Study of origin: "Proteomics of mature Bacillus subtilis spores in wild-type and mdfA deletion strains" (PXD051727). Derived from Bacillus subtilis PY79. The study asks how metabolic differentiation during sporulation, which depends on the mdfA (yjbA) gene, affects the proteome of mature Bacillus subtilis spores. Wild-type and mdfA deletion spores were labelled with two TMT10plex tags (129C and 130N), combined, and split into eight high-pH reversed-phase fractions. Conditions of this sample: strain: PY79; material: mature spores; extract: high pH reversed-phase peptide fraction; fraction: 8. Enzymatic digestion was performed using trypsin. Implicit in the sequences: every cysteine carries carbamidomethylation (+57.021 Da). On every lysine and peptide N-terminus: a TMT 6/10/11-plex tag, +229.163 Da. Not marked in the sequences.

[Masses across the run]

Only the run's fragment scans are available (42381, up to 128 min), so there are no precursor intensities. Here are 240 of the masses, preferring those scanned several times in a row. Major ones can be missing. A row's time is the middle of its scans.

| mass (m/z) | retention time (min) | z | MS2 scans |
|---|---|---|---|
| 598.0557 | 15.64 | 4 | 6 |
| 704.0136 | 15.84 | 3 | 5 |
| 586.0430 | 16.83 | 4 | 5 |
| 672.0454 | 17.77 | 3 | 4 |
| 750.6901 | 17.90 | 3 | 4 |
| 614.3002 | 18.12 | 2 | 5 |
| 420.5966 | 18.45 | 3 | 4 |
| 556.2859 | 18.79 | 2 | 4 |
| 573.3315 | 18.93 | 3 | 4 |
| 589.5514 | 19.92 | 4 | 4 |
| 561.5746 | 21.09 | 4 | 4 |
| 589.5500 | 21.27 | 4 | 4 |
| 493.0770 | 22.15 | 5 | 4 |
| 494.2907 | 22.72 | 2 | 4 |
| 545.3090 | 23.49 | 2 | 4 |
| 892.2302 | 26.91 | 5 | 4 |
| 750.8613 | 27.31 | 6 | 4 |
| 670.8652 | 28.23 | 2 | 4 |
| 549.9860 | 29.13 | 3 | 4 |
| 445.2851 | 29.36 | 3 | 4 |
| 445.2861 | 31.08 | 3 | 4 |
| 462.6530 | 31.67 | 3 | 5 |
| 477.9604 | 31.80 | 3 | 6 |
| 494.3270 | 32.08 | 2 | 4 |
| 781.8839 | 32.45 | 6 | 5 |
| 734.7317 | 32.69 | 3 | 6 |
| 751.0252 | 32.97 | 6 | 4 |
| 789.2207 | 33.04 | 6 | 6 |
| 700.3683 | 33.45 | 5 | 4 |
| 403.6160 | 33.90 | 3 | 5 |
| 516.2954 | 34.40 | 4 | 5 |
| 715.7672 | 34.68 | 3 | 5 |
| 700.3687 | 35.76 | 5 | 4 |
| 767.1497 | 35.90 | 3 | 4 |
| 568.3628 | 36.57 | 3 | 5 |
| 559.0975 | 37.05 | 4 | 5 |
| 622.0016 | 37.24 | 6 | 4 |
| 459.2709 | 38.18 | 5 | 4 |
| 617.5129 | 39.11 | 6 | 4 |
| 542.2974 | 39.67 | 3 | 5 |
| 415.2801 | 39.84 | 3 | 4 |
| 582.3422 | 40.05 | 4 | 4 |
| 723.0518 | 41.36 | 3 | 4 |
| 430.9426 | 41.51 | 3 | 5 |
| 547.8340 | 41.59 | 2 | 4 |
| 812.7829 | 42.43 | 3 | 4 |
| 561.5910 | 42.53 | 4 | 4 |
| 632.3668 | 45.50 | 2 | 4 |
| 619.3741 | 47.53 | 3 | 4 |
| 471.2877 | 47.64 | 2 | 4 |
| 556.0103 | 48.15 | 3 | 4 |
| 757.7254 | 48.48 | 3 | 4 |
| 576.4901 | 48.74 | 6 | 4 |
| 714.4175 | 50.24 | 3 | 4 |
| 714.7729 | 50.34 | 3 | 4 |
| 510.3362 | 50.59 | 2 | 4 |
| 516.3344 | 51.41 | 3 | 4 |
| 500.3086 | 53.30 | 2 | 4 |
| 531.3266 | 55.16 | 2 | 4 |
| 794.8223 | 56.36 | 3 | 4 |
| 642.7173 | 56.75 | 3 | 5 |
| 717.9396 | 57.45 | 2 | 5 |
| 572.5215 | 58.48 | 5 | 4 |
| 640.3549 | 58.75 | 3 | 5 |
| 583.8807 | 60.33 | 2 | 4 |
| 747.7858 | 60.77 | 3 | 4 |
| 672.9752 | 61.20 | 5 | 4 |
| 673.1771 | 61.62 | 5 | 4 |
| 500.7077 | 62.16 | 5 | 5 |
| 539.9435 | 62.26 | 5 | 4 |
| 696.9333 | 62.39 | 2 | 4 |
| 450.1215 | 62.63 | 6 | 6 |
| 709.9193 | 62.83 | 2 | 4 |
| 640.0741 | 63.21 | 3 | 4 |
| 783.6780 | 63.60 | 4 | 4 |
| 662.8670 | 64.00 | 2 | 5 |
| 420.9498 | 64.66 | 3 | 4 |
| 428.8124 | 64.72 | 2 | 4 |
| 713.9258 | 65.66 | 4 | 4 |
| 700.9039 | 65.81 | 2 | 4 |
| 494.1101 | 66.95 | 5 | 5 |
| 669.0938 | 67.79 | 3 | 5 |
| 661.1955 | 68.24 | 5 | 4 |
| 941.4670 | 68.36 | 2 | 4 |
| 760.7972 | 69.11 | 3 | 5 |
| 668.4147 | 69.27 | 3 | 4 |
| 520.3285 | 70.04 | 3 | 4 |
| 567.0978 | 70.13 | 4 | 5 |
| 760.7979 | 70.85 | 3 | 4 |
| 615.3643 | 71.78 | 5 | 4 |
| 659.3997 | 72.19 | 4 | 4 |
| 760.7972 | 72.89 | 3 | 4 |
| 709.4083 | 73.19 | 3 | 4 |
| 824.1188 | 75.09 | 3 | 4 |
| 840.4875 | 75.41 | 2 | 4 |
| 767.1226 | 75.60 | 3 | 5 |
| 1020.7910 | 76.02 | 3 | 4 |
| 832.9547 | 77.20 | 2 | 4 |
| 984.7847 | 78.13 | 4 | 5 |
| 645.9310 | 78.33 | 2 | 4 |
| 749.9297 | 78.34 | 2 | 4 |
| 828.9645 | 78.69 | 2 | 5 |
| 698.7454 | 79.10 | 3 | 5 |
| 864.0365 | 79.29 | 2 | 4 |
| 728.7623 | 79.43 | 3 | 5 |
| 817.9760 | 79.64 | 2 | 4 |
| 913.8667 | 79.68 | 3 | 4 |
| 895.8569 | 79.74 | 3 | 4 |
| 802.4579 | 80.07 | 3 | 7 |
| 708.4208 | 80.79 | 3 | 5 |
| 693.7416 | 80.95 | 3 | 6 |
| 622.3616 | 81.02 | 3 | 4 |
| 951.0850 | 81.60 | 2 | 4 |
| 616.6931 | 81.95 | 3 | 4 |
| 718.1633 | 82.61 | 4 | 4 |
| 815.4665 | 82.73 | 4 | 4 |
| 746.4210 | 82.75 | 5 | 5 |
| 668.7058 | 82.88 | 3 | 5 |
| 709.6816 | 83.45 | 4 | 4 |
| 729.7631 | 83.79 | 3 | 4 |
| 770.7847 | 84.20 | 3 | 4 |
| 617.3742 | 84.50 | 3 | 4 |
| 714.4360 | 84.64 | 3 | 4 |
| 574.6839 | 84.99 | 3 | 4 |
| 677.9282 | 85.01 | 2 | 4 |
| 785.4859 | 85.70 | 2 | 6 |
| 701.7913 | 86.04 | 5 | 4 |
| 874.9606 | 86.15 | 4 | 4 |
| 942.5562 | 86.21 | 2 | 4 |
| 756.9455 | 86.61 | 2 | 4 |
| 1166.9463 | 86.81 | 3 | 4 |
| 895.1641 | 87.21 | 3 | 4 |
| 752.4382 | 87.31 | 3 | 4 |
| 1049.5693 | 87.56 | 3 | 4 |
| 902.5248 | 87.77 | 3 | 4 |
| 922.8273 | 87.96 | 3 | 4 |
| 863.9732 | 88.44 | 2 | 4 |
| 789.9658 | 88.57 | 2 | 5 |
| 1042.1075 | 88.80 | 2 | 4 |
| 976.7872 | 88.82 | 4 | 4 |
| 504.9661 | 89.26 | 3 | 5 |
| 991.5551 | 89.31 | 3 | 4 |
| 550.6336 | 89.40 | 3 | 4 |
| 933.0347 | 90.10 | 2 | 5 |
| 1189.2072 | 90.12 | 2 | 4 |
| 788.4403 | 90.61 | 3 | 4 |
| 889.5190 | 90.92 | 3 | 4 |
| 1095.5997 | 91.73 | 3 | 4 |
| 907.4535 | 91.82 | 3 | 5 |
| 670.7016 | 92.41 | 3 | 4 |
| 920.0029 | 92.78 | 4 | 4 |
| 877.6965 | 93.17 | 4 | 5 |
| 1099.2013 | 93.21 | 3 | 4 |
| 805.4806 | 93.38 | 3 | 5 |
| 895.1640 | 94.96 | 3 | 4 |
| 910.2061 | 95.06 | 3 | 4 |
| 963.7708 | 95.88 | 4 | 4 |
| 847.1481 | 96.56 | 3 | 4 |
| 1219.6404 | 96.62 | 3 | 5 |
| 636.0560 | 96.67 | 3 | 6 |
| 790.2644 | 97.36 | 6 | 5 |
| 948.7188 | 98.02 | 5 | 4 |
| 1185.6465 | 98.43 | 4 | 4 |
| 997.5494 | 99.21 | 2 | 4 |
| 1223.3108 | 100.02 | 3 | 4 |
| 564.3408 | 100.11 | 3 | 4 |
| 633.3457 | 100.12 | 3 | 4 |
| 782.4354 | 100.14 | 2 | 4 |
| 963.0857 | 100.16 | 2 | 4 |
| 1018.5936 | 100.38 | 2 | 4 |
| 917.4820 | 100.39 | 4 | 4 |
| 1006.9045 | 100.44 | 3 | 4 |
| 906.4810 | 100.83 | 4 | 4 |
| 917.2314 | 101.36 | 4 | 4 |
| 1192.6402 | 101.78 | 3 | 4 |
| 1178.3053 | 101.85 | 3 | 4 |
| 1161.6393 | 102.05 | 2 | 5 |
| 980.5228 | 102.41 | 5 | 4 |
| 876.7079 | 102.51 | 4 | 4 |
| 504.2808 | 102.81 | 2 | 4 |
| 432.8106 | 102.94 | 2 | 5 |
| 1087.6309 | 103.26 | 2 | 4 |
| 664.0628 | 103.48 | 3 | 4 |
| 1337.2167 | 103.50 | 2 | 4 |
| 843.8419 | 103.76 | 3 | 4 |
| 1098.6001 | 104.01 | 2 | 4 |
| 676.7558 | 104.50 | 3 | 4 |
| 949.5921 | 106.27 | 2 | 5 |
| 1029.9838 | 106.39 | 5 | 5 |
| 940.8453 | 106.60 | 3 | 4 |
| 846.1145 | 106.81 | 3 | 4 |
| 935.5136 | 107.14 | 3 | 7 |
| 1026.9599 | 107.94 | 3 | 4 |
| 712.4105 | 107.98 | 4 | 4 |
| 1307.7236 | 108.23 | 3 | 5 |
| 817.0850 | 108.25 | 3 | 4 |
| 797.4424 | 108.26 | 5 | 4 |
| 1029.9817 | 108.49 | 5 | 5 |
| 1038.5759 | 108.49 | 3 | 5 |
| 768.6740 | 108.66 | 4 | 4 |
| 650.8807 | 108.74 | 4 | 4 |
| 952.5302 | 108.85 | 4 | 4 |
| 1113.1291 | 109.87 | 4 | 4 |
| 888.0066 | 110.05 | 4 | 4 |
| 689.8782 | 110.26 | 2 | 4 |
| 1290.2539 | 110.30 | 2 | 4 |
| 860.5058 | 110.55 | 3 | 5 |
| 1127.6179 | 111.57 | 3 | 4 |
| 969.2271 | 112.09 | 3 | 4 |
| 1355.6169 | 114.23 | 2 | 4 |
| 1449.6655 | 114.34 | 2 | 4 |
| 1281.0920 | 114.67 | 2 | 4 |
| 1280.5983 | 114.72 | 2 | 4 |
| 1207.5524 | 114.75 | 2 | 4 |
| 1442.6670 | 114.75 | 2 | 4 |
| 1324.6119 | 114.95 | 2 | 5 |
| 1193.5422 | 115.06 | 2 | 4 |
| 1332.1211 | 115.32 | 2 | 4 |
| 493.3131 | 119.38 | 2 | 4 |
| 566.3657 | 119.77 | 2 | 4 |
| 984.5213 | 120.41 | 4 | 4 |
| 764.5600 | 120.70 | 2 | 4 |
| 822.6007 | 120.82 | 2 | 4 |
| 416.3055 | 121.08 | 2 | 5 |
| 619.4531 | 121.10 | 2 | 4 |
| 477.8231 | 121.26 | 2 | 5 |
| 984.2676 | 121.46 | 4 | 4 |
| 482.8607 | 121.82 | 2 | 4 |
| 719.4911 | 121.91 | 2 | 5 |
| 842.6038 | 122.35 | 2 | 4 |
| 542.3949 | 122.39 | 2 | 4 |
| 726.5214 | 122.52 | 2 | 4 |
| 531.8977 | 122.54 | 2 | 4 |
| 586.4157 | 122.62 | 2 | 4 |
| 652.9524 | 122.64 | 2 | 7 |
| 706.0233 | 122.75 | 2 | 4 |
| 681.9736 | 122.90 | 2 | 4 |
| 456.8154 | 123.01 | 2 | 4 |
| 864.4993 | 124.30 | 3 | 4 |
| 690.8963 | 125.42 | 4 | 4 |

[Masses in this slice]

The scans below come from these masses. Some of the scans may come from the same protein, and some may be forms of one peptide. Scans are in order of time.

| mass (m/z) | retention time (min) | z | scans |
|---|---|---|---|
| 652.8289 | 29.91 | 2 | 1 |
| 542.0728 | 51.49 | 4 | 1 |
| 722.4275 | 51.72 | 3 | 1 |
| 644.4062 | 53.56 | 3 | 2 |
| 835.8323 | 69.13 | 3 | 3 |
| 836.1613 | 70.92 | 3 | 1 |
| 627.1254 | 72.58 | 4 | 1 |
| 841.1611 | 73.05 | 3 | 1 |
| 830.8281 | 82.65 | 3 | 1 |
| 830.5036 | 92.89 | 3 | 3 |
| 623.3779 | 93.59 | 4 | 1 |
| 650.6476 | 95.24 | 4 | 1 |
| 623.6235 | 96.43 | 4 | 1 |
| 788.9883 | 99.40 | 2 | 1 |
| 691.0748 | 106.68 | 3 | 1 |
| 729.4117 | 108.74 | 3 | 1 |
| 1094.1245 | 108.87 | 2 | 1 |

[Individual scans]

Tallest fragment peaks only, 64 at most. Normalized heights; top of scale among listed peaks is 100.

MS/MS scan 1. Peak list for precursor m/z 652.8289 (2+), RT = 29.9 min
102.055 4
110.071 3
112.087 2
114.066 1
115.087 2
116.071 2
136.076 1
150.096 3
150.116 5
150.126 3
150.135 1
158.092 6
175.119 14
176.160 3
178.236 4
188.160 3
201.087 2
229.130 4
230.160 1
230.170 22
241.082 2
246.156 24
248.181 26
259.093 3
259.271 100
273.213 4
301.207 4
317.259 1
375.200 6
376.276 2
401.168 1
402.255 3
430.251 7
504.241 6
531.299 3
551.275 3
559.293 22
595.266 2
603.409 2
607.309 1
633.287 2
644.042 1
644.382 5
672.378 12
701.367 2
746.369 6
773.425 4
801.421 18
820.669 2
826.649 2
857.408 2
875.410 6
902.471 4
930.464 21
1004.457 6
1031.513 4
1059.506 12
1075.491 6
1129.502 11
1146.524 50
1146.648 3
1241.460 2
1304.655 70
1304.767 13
Call: AEEIEEEAR 99%
Marked peaks:
1304.655: p
246.156: y2
230.170: cleaved tag
559.293: b3
930.464: b6
801.421: b5
175.119: y1
1059.506: b7
672.378: b4
430.251: b2
158.092: y1-NH3
375.200: y3
1004.457: y8
504.241: y4
746.369: y6
875.410: y7
644.382: a4
273.213: a1
229.130: y2-NH3
1031.513: a7
773.425: a5
902.471: a6
102.055: immonium E
301.207: b1
531.299: a3
402.255: a2
857.408: y7-H2O
633.287: y5
112.087: immonium R-NH3

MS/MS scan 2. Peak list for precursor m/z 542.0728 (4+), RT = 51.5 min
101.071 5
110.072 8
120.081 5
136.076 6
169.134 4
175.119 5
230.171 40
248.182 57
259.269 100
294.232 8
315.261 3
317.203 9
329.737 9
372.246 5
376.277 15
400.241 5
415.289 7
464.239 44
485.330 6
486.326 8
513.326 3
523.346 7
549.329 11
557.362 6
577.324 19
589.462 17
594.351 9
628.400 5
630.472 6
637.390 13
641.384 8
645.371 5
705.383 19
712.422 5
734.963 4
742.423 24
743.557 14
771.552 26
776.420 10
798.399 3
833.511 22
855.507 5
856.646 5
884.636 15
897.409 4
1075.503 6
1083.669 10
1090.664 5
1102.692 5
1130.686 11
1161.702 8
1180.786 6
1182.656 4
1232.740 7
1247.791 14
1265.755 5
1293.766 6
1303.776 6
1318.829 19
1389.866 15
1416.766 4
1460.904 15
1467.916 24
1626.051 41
Call: SM(+15.99)LQAAAGKPVNFK 99%
Marked peaks:
464.239: b2
230.171: cleaved tag
833.511: y5
705.383: b4
1318.829: y8
577.324: b3
1389.866: y9
1460.904: y10
376.277: y1
1247.791: y7
637.390: y3
549.329: a3
776.420: b5
317.203: b1
641.384: b4-CH4SO
486.326: int. AGK
523.346: y2
557.362: int. AAGK
400.241: b2-CH4SO
120.081: immonium F
101.071: immonium Q
712.422: b5-CH4SO
513.326: b3-CH4SO

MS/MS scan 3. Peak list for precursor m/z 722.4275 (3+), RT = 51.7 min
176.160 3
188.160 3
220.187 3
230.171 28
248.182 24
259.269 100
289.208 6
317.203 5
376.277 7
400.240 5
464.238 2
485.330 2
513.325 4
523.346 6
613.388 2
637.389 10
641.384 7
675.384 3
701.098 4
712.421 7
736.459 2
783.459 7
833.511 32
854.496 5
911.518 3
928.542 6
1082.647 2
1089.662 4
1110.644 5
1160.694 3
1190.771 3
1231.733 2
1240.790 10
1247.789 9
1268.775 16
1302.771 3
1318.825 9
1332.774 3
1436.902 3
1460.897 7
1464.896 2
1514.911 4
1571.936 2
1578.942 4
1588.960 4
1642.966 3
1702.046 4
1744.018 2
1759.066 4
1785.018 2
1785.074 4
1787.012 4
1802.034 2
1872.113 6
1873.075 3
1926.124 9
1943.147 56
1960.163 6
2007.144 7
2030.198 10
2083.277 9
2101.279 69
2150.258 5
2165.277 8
The same neutral mass as scan 2, in a different charge state and at about the same time. Recurring here: that scan's b2, y1, y2, y3, y5, y7, y8 and y10.
Call: SM(+15.99)LQAAAGKPVNFK 99%
Marked peaks:
833.511: y5
230.171: cleaved tag
1268.775: b9-CH4SO
637.389: y3
1247.789: y7
1318.825: y8
2165.277: p
641.384: b4-CH4SO
1460.897: y10
712.421: b5-CH4SO
783.459: b6-CH4SO
376.277: y1
523.346: y2
289.208: a1
317.203: b1
854.496: b7-CH4SO
400.240: b2-CH4SO
1588.960: y11
1578.942: b12-CH4SO
513.325: b3-CH4SO
701.098: p-CH4SO+++
1785.074: y13-CH4SO
1702.046: y12
1190.771: y6
911.518: b8-CH4SO
1332.774: b9
1571.936: y11-NH3
736.459: y4
464.238: b2
1464.896: b11-CH4SO

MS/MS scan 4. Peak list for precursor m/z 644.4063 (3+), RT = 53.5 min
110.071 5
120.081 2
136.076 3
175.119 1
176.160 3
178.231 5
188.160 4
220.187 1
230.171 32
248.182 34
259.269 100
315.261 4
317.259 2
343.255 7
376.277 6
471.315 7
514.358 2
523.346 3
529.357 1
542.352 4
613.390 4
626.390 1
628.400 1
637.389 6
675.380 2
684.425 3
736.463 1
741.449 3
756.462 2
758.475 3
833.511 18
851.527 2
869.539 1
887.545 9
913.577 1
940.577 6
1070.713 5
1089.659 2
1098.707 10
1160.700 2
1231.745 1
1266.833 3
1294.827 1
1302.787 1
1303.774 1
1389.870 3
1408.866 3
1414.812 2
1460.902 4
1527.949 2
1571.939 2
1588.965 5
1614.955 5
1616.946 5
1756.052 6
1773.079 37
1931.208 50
Relative to scan 3, the neutral mass is about 234.06 Da lighter. The peaks in common include that scan's y1, y2, y3, y4, y5, y10 and y11. Moved by the same mass: that scan's b9 to 1098.707 (b7 here).
Call: LQAAAGKPVNFK 99%
Marked peaks:
1931.208: p
230.171: cleaved tag
833.511: y5
1098.707: b7
343.255: b1
471.315: b2
376.277: y1
637.389: y3
1070.713: a7
1588.965: y11
542.352: b3
1460.902: y10
613.390: b4
315.261: a1
684.425: b5
1408.866: b10
1266.833: a9
1389.870: y9
741.449: b6
523.346: y2
1571.939: y11-NH3
514.358: a3
120.081: immonium F
1294.827: b9
736.463: y4

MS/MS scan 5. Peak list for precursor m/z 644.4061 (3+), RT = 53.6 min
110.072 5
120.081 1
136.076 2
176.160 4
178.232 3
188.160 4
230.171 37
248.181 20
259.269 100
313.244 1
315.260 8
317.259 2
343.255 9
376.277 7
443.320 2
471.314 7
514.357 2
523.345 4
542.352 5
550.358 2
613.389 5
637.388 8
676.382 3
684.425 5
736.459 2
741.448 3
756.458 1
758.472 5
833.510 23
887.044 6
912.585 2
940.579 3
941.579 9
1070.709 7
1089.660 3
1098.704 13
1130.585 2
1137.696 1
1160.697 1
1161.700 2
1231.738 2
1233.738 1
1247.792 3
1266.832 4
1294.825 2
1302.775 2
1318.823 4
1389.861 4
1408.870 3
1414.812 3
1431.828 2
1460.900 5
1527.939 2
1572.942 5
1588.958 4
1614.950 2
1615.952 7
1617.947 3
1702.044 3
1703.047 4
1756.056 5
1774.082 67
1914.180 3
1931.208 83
The same precursor as scan 4 and at about the same time. The peaks in common include scan 4's y1, y2, y3, y4, y5, y9, y10 and y11.
Call: LQAAAGKPVNFK 99%
Marked peaks:
1931.208: p
230.171: cleaved tag
833.510: y5
1098.704: b7
343.255: b1
637.388: y3
315.260: a1
471.314: b2
376.277: y1
1070.709: a7
613.389: b4
1460.900: y10
542.352: b3
684.425: b5
523.345: y2
1588.958: y11
1318.823: y8
1389.861: y9
1266.832: a9
741.448: b6
1408.870: b10
1247.792: y7
514.357: a3
1294.825: b9
736.459: y4
443.320: a2
120.081: immonium F

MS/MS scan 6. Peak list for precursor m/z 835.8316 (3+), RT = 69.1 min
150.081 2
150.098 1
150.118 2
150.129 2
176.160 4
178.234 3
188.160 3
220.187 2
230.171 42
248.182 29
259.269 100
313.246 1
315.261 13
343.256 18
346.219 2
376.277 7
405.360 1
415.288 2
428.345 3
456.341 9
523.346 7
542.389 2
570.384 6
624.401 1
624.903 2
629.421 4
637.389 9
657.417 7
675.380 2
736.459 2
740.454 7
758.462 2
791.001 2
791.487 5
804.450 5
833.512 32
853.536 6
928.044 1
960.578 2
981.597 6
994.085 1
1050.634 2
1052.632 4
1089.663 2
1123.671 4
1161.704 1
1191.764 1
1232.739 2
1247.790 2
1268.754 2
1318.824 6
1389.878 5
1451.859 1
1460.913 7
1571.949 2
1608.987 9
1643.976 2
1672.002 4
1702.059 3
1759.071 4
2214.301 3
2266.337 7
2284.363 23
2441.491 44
Against scan 2, this peptide measures about 340.21 Da heavier. The peaks in common include that scan's y1, y2, y3, y5, y7, y8, y9 and y10. Moved by the same mass: that scan's b1 to 657.417 (b4 here), b2 to 804.450 (b5 here).
Call: IINSM(+15.99)LQAAAGKPVNFK 99%
Marked peaks:
230.171: cleaved tag
833.512: y5
343.256: b1
315.261: a1
456.341: b2
637.389: y3
1608.987: b12-CH4SO
657.417: b4
740.454: b5-CH4SO
376.277: y1
1460.913: y10
523.346: y2
1318.824: y8
981.597: b7-CH4SO
570.384: b3
853.536: b6-CH4SO
804.450: b5
1389.878: y9
629.421: a4
1123.671: b9-CH4SO
1052.632: b8-CH4SO
428.345: a2
1702.059: y12
1571.949: y11-NH3
736.459: y4
542.389: a3
1247.790: y7
624.401: y7++

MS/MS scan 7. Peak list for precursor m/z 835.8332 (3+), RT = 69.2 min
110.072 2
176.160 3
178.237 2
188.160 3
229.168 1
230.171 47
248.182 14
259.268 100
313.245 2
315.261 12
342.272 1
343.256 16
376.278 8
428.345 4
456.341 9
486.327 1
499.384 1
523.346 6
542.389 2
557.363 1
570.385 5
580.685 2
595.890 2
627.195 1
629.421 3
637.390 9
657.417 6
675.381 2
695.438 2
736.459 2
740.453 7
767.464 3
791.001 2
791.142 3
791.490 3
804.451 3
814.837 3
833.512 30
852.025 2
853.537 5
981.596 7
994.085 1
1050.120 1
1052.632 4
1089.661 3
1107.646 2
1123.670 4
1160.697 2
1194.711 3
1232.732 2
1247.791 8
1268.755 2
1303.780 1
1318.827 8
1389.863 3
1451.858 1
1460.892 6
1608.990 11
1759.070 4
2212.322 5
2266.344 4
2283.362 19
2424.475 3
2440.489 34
Same precursor as scan 6 and at about the same time. Shared peaks include scan 6's y1, y2, y3, y4, y5, y7, y8 and y9.
Call: IINSM(+15.99)LQAAAGKPVNFK 99%
Marked peaks:
230.171: cleaved tag
833.512: y5
343.256: b1
315.261: a1
1608.990: b12-CH4SO
637.390: y3
456.341: b2
1247.791: y7
1318.827: y8
376.278: y1
981.596: b7-CH4SO
740.453: b5-CH4SO
523.346: y2
657.417: b4
570.385: b3
853.537: b6-CH4SO
1052.632: b8-CH4SO
428.345: a2
1123.670: b9-CH4SO
804.451: b5
629.421: a4
1389.863: y9
1194.711: b10-CH4SO
695.438: y9++
595.890: y6++
542.389: a3
736.459: y4
557.363: int. AAGK
486.327: int. AGK

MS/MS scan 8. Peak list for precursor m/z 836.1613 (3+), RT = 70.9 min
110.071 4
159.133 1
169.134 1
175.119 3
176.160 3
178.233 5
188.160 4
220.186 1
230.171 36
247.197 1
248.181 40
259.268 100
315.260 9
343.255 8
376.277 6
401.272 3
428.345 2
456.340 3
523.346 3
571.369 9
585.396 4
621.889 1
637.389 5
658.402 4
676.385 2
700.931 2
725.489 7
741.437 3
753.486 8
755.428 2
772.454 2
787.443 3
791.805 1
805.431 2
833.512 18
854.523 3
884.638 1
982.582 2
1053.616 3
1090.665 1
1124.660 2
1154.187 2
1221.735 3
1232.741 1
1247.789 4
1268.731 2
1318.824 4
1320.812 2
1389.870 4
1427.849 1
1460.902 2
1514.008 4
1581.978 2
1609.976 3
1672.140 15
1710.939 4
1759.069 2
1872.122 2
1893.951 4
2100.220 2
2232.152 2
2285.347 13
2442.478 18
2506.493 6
Compared with scan 7, this peptide measures about 0.98 Da heavier. Shared peaks include that scan's b2, y1, y2, y3, y5, y7, y8 and y9. Shifted by that mass: scan 7's b3 to 571.369, b4 to 658.402, b5 to 805.431.
Call: IIN(+0.98)SM(+15.99)LQAAAGKPVNFK 99%
Marked peaks:
230.171: cleaved tag
833.512: y5
315.260: a1
571.369: b3
343.255: b1
376.277: y1
637.389: y3
1389.870: y9
1318.824: y8
658.402: b4
1247.789: y7
741.437: b5-CH4SO
456.340: b2
854.523: b6-CH4SO
523.346: y2
1053.616: b8-CH4SO
1609.976: b12-CH4SO
982.582: b7-CH4SO
2100.220: y16-CH4SO
428.345: a2
1460.902: y10
1872.122: y14-CH4SO
1124.660: b9-CH4SO
805.431: b5

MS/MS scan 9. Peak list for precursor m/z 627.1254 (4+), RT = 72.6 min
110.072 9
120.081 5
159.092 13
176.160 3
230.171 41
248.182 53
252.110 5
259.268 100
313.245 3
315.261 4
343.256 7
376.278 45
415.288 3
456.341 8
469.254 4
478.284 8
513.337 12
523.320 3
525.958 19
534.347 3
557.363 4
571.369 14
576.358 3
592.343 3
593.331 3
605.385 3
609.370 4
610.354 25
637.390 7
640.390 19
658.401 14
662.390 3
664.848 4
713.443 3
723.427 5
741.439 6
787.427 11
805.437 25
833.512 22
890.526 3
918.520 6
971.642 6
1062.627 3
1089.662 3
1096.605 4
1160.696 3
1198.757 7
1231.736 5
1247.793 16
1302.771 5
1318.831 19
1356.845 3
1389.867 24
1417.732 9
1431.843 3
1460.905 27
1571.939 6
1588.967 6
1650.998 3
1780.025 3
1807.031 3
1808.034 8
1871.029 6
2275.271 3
The same neutral mass as scan 6, at another charge, but 3 min later. The peaks in common include that scan's b2, y1, y3, y5, y7, y8, y9 and y10.
Call: IINSM(+15.99)LQAAAGKPVNFK 99%
Marked peaks:
376.278: y1
230.171: cleaved tag
1460.905: y10
1389.867: y9
833.512: y5
1318.831: y8
640.390: b4-NH3
1247.793: y7
787.427: b5-NH3
456.341: b2
343.256: b1
637.390: y3
1571.939: y11-NH3
1588.967: y11
120.081: immonium F
315.261: a1
557.363: int. AAGK

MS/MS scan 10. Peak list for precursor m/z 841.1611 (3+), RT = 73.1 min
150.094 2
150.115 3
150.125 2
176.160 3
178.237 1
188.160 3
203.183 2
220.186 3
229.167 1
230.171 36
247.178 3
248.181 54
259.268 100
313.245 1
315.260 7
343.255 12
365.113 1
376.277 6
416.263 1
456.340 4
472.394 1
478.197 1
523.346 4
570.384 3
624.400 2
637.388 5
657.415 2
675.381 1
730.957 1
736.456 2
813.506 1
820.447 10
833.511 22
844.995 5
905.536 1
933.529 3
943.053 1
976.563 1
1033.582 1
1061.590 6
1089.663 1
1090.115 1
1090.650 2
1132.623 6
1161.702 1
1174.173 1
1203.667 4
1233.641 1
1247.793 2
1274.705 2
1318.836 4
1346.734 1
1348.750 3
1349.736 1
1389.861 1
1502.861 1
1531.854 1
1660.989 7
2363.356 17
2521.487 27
Compared with scan 7, this peptide measures about 15.98 Da heavier. Shared peaks include that scan's y1, y2, y3, y4, y5, y7, y8 and y9. Moved by the same mass: that scan's b5 to 820.447.
Call: IINSM(+31.99)LQAAAGKPVNFK 90%
Marked peaks:
230.171: cleaved tag
2521.487: p
833.511: y5
343.255: b1
820.447: b5
315.260: a1
1061.590: b7
376.277: y1
1132.623: b8
637.388: y3
844.995: b12++
523.346: y2
456.340: b2
1203.667: b9
1318.836: y8
570.384: b3
933.529: b6
1247.793: y7
657.415: b4
1274.705: b10
736.456: y4
624.400: y7++
905.536: a6
1389.861: y9
943.053: b14++
1033.582: y15++
730.957: y10++
365.113: int. NSM(+31.99)
478.197: int. INSM(+31.99)
1090.115: y16++
976.563: y14++

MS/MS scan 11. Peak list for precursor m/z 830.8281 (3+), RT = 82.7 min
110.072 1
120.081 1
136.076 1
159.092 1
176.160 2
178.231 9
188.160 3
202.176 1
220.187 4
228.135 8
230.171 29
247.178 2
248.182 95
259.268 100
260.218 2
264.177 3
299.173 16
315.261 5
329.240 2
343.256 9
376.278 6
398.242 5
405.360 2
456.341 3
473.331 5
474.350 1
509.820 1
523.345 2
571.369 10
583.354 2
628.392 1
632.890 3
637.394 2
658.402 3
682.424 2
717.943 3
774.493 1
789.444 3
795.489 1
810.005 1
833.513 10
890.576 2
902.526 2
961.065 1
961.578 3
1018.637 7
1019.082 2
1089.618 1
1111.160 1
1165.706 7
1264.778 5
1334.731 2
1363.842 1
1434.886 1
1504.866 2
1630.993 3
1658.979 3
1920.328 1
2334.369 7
Compared with scan 8, this peptide measures about 16.00 Da lighter. Recurring here: that scan's b1, b2, b3, b4, y1, y2, y3 and y5. Shifted by that mass: scan 8's b5 to 789.444.
Call: IIN(+0.98)SMLQAAAGKPVNFK 90%
Marked peaks:
230.171: cleaved tag
571.369: b3
833.513: y5
343.256: b1
376.278: y1
315.261: a1
456.341: b2
789.444: b5
658.402: b4
637.394: y3
523.345: y2
902.526: b6
120.081: immonium F

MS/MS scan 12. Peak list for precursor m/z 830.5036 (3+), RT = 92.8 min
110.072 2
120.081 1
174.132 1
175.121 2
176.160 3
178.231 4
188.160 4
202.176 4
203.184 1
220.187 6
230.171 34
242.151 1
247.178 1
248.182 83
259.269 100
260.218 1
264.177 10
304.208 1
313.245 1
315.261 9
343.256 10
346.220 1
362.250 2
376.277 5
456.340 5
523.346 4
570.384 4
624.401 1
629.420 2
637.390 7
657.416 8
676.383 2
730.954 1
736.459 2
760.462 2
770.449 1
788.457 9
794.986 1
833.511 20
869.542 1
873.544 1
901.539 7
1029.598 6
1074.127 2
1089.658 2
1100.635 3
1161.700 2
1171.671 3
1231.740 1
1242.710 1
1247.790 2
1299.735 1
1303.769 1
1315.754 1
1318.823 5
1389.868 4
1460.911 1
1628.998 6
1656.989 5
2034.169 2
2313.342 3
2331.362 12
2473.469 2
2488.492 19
Compared with scan 11, this peptide measures about 0.97 Da lighter. Shared peaks include that scan's b1, b2, y1, y2, y3 and y5. Shifted by that mass: that scan's b3 to 570.384, b4 to 657.416, b5 to 788.457, b6 to 901.539.
Call: IINSMLQAAAGKPVNFK 99%
Marked peaks:
230.171: cleaved tag
833.511: y5
343.256: b1
788.457: b5
315.261: a1
657.416: b4
637.390: y3
901.539: b6
1628.998: a12
1029.598: b7
1656.989: b12
456.340: b2
1318.823: y8
376.277: y1
570.384: b3
523.346: y2
1389.868: y9
1100.635: b8
1171.671: b9
2034.169: y15
760.462: a5
629.420: a4
1247.790: y7
736.459: y4
1074.127: y16++
120.081: immonium F
1460.911: y10
624.401: y7++
730.954: y10++
794.986: y11++
770.449: b5-H2O
873.544: a6
1242.710: b10
1299.735: b11

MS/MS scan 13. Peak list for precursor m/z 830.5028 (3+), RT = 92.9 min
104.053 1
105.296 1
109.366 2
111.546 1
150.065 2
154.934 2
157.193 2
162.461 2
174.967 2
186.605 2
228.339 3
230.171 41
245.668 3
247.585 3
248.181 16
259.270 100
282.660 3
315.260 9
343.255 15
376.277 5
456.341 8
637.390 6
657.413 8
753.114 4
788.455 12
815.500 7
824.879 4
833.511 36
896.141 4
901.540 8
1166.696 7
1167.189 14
The same precursor as scan 12 and at about the same time. The peaks in common include scan 12's b1, b2, b4, b5, b6, y1, y3 and y5.
Call: IINSMLQAAAGKPVNFK 99%
Marked peaks:
230.171: cleaved tag
833.511: y5
343.255: b1
788.455: b5
315.260: a1
456.341: b2
901.540: b6
657.413: b4
637.390: y3
376.277: y1
104.053: immonium M

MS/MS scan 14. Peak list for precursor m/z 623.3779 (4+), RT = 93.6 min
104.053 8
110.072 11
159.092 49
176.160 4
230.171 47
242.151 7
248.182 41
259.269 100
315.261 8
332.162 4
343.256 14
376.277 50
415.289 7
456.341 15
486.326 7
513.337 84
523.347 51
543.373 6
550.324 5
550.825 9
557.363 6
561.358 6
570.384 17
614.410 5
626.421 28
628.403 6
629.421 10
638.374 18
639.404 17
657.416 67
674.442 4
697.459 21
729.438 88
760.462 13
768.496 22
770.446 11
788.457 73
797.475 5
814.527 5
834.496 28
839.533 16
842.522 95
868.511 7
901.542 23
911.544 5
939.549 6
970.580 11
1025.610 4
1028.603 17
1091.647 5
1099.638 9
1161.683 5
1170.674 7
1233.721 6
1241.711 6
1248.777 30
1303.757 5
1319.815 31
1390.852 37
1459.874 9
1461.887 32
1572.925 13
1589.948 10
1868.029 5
Same neutral mass as scan 11, at another charge, but 11 min later. A modification may sit on another residue here, which would move the fragments between the two sites. The peaks in common include scan 11's b1, b2, y1 and y2.
Call: IINSMLQAAAGKPVN(+0.98)FK 90%
Marked peaks:
788.457: b5
657.416: b4
523.347: y2
376.277: y1
230.171: cleaved tag
1390.852: y9
1461.887: y10
1319.815: y8
1248.777: y7
834.496: y5
901.542: b6
638.374: y3
570.384: b3
639.404: b4-H2O
456.341: b2
343.256: b1
1572.925: y11-NH3
760.462: a5
770.446: b5-H2O
629.421: a4
1589.948: y11
315.261: a1
104.053: immonium M
415.289: int. GK
486.326: int. AGK
242.151: int. LQ
557.363: int. AAGK

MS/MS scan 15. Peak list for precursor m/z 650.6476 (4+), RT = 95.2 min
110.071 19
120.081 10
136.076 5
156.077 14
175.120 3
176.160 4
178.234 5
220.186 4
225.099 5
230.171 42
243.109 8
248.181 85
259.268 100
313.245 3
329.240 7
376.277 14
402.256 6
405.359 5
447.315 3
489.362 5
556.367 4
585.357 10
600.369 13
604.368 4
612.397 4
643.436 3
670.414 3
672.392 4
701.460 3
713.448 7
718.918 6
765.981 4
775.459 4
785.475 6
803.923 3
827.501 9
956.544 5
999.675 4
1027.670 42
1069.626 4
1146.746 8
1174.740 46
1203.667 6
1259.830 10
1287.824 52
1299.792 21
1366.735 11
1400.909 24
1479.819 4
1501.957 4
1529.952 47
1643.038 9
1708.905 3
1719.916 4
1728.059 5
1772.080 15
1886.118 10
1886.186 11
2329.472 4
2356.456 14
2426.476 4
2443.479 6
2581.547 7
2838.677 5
Call: VLNNKFLIELENLKSH isolated at M+1 99%
Marked peaks:
1287.824: b7
1529.952: b9
1174.740: b6
1027.670: b5
230.171: cleaved tag
1400.909: b8
1299.792: p++
110.071: immonium H
1772.080: b11
2356.456: b14
156.077: y1
600.369: y3
1886.118: b12
1259.830: a7
120.081: immonium F
1643.038: b10
827.501: y5
1146.746: a6
243.109: y2
329.240: b1
713.448: y4
2443.479: b15
225.099: y2-H2O
956.544: y6
1501.957: a9
556.367: b3
2426.476: b15-NH3
999.675: a5
1069.626: y7
670.414: b4

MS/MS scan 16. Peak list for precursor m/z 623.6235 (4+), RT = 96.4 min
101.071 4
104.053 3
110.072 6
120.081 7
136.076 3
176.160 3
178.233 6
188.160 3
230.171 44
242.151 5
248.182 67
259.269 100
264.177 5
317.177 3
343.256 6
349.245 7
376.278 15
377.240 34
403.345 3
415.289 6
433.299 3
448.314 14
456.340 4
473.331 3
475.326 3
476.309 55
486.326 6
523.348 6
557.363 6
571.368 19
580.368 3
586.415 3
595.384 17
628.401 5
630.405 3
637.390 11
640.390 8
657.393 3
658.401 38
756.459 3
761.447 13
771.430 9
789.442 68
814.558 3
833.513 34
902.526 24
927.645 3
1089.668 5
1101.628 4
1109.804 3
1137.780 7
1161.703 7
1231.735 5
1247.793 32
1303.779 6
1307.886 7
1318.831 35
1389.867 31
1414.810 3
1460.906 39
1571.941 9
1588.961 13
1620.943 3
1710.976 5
Call: IIN(+0.98)SMLQAAAGKPVNFK isolated at M+1 90%
Marked peaks:
789.442: b5
230.171: cleaved tag
1460.906: y10
658.401: b4
1318.831: y8
833.513: y5
1247.793: y7
1389.867: y9
902.526: b6
571.368: b3
376.278: y1
761.447: a5
1588.961: y11
637.390: y3
771.430: b5-H2O
1571.941: y11-NH3
640.390: b4-H2O
120.081: immonium F
343.256: b1
523.348: y2
486.326: int. AGK
415.289: int. GK
557.363: int. AAGK
242.151: int. LQ
456.340: b2
101.071: immonium Q
1101.628: b8
104.053: immonium M
630.405: a4

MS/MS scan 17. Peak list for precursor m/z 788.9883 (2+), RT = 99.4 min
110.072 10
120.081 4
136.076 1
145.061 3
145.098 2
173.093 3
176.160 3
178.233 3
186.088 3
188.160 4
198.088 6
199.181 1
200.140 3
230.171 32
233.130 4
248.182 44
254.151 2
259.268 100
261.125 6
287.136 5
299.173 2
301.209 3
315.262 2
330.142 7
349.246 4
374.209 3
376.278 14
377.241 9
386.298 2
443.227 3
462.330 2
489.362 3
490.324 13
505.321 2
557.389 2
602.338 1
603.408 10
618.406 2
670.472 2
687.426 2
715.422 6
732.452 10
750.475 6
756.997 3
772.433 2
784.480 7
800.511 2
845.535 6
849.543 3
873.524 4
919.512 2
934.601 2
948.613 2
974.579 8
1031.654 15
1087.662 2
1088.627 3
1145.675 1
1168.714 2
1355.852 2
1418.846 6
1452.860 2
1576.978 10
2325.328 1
Call: FLIELENLK 99%
Marked peaks:
230.171: cleaved tag
376.278: y1
490.324: b2
1576.978: p
732.452: b4
603.408: b3
377.241: b1
974.579: b6
715.422: y4-NH3
845.535: b5
120.081: immonium F
349.246: a1
489.362: y2
1088.627: b7
1087.662: y7
462.330: a2

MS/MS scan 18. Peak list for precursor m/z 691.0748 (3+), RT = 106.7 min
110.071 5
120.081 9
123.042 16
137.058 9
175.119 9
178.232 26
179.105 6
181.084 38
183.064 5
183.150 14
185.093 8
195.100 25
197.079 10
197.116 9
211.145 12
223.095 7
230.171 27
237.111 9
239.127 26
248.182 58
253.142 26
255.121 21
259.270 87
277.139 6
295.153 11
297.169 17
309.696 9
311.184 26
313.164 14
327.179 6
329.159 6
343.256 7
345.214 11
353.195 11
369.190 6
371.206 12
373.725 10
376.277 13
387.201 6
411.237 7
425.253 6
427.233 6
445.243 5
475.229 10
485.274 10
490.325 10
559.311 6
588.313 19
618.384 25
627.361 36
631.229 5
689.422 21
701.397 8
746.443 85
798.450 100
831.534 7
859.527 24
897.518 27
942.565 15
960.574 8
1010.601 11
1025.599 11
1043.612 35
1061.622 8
Call: LFQAGLTTIVPIIGGGER 99%
Marked peaks:
798.450: y8
746.443: b5
1043.612: b8-H2O
230.171: cleaved tag
897.518: y9
618.384: b3
859.527: b6
689.422: b4
588.313: y6
942.565: b7-H2O
1010.601: y10
475.229: y5
490.325: b2
120.081: immonium F
175.119: y1
1061.622: b8
960.574: b7
701.397: y7
343.256: b1
831.534: a6

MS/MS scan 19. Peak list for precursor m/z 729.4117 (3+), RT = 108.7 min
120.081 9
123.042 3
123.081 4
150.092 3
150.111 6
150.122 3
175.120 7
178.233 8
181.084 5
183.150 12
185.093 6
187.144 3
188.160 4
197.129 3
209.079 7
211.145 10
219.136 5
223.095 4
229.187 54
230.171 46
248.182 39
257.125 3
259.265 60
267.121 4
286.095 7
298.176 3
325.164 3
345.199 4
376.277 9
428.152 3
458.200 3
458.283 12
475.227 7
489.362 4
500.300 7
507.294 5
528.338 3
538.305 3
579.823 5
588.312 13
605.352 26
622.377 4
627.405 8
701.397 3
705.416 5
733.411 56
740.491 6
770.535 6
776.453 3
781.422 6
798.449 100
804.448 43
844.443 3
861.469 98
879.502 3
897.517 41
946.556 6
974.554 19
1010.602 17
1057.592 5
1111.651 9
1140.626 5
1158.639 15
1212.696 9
Compared with scan 18, the neutral mass is about 115.01 Da heavier. Recurring here: that scan's y1, y5, y6, y7, y8, y9 and y10. Shifted by that mass: scan 18's b3 to 733.411 (b4 here), b4 to 804.448 (b5 here), b5 to 861.469 (b6 here), b6 to 974.554 (b7 here).
Call: DLFQAGLTTIVPIIGGGER 90%
Marked peaks:
798.449: y8
861.469: b6
733.411: b4
230.171: cleaved tag
804.448: b5
897.517: y9
605.352: b3
974.554: b7
1010.602: y10
1158.639: b9-H2O
588.312: y6
458.283: b2
183.150: int. PI-CO
211.145: int. PI
1111.651: y11
1212.696: y12
120.081: immonium F
175.120: y1
475.227: y5
946.556: a7
781.422: y8-NH3
1057.592: b8-H2O
705.416: a4
345.199: b1
776.453: a5
458.200: y5-NH3
197.129: int. VP
701.397: y7
257.125: int. QAG
844.443: b6-NH3
879.502: y9-H2O

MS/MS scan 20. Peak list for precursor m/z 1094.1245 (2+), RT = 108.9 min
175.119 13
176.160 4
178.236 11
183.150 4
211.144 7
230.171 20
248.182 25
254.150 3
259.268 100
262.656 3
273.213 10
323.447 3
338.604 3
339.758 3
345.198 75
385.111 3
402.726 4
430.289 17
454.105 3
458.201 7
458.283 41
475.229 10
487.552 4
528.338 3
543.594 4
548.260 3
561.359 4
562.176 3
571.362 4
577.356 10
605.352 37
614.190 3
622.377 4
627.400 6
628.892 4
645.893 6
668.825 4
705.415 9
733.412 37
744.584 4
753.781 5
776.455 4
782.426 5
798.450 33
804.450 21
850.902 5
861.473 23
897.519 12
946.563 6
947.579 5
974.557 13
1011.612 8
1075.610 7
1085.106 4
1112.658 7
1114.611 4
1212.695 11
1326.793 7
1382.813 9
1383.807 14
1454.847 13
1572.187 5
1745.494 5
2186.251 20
Call: DLFQAGLTTIVPIIGGGER isolated at M+1 99%
Marked peaks:
345.198: b1
458.283: b2
733.412: b4
605.352: b3
798.450: y8
861.473: b6
804.450: b5
2186.251: p
230.171: cleaved tag
430.289: a2
1383.807: y14 13C
974.557: b7
175.119: y1
897.519: y9
1212.695: y12
475.229: y5
577.356: a3
1382.813: y14
705.415: a4
211.144: int. PI
1075.610: b8
458.201: y5-NH3
946.563: a7
776.455: a5
183.150: int. PI-CO
1085.106: p-NH3++

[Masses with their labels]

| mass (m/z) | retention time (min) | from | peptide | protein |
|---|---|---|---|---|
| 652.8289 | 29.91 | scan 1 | AEEIEEEAR | codY |
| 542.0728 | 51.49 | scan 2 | SM(+15.99)LQAAAGKPVNFK | codY |
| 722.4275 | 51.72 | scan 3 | SM(+15.99)LQAAAGKPVNFK | codY |
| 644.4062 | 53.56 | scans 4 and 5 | LQAAAGKPVNFK | codY |
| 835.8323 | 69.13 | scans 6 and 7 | IINSM(+15.99)LQAAAGKPVNFK | codY |
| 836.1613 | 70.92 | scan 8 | IIN(+0.98)SM(+15.99)LQAAAGKPVNFK | codY |
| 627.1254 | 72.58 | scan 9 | IINSM(+15.99)LQAAAGKPVNFK | codY |
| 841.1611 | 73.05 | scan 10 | IINSM(+31.99)LQAAAGKPVNFK | codY |
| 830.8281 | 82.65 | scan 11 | IIN(+0.98)SMLQAAAGKPVNFK | codY |
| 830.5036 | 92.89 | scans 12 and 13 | IINSMLQAAAGKPVNFK | codY |
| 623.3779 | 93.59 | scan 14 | IINSMLQAAAGKPVN(+0.98)FK | codY |
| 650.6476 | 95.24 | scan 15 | VLNNKFLIELENLKSH isolated at M+1 | codY |
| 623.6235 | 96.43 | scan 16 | IIN(+0.98)SMLQAAAGKPVNFK isolated at M+1 | codY |
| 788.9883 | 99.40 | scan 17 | FLIELENLK | codY |
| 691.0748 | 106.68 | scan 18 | LFQAGLTTIVPIIGGGER | codY |
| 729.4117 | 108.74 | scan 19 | DLFQAGLTTIVPIIGGGER | codY |
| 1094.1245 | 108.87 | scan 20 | DLFQAGLTTIVPIIGGGER isolated at M+1 | codY |

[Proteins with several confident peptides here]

- Scans 1, 2, 3, 4, 5, 6, 7, 8, 9, 10, 11, 12, 13, 14, 15, 16, 17, 18, 19 and 20: 8 peptides of Global transcriptional regulator CodY (codY, P39779). These scans cover residues 9-25, 104-122, 159-167 and 244-259 of its 259 residues.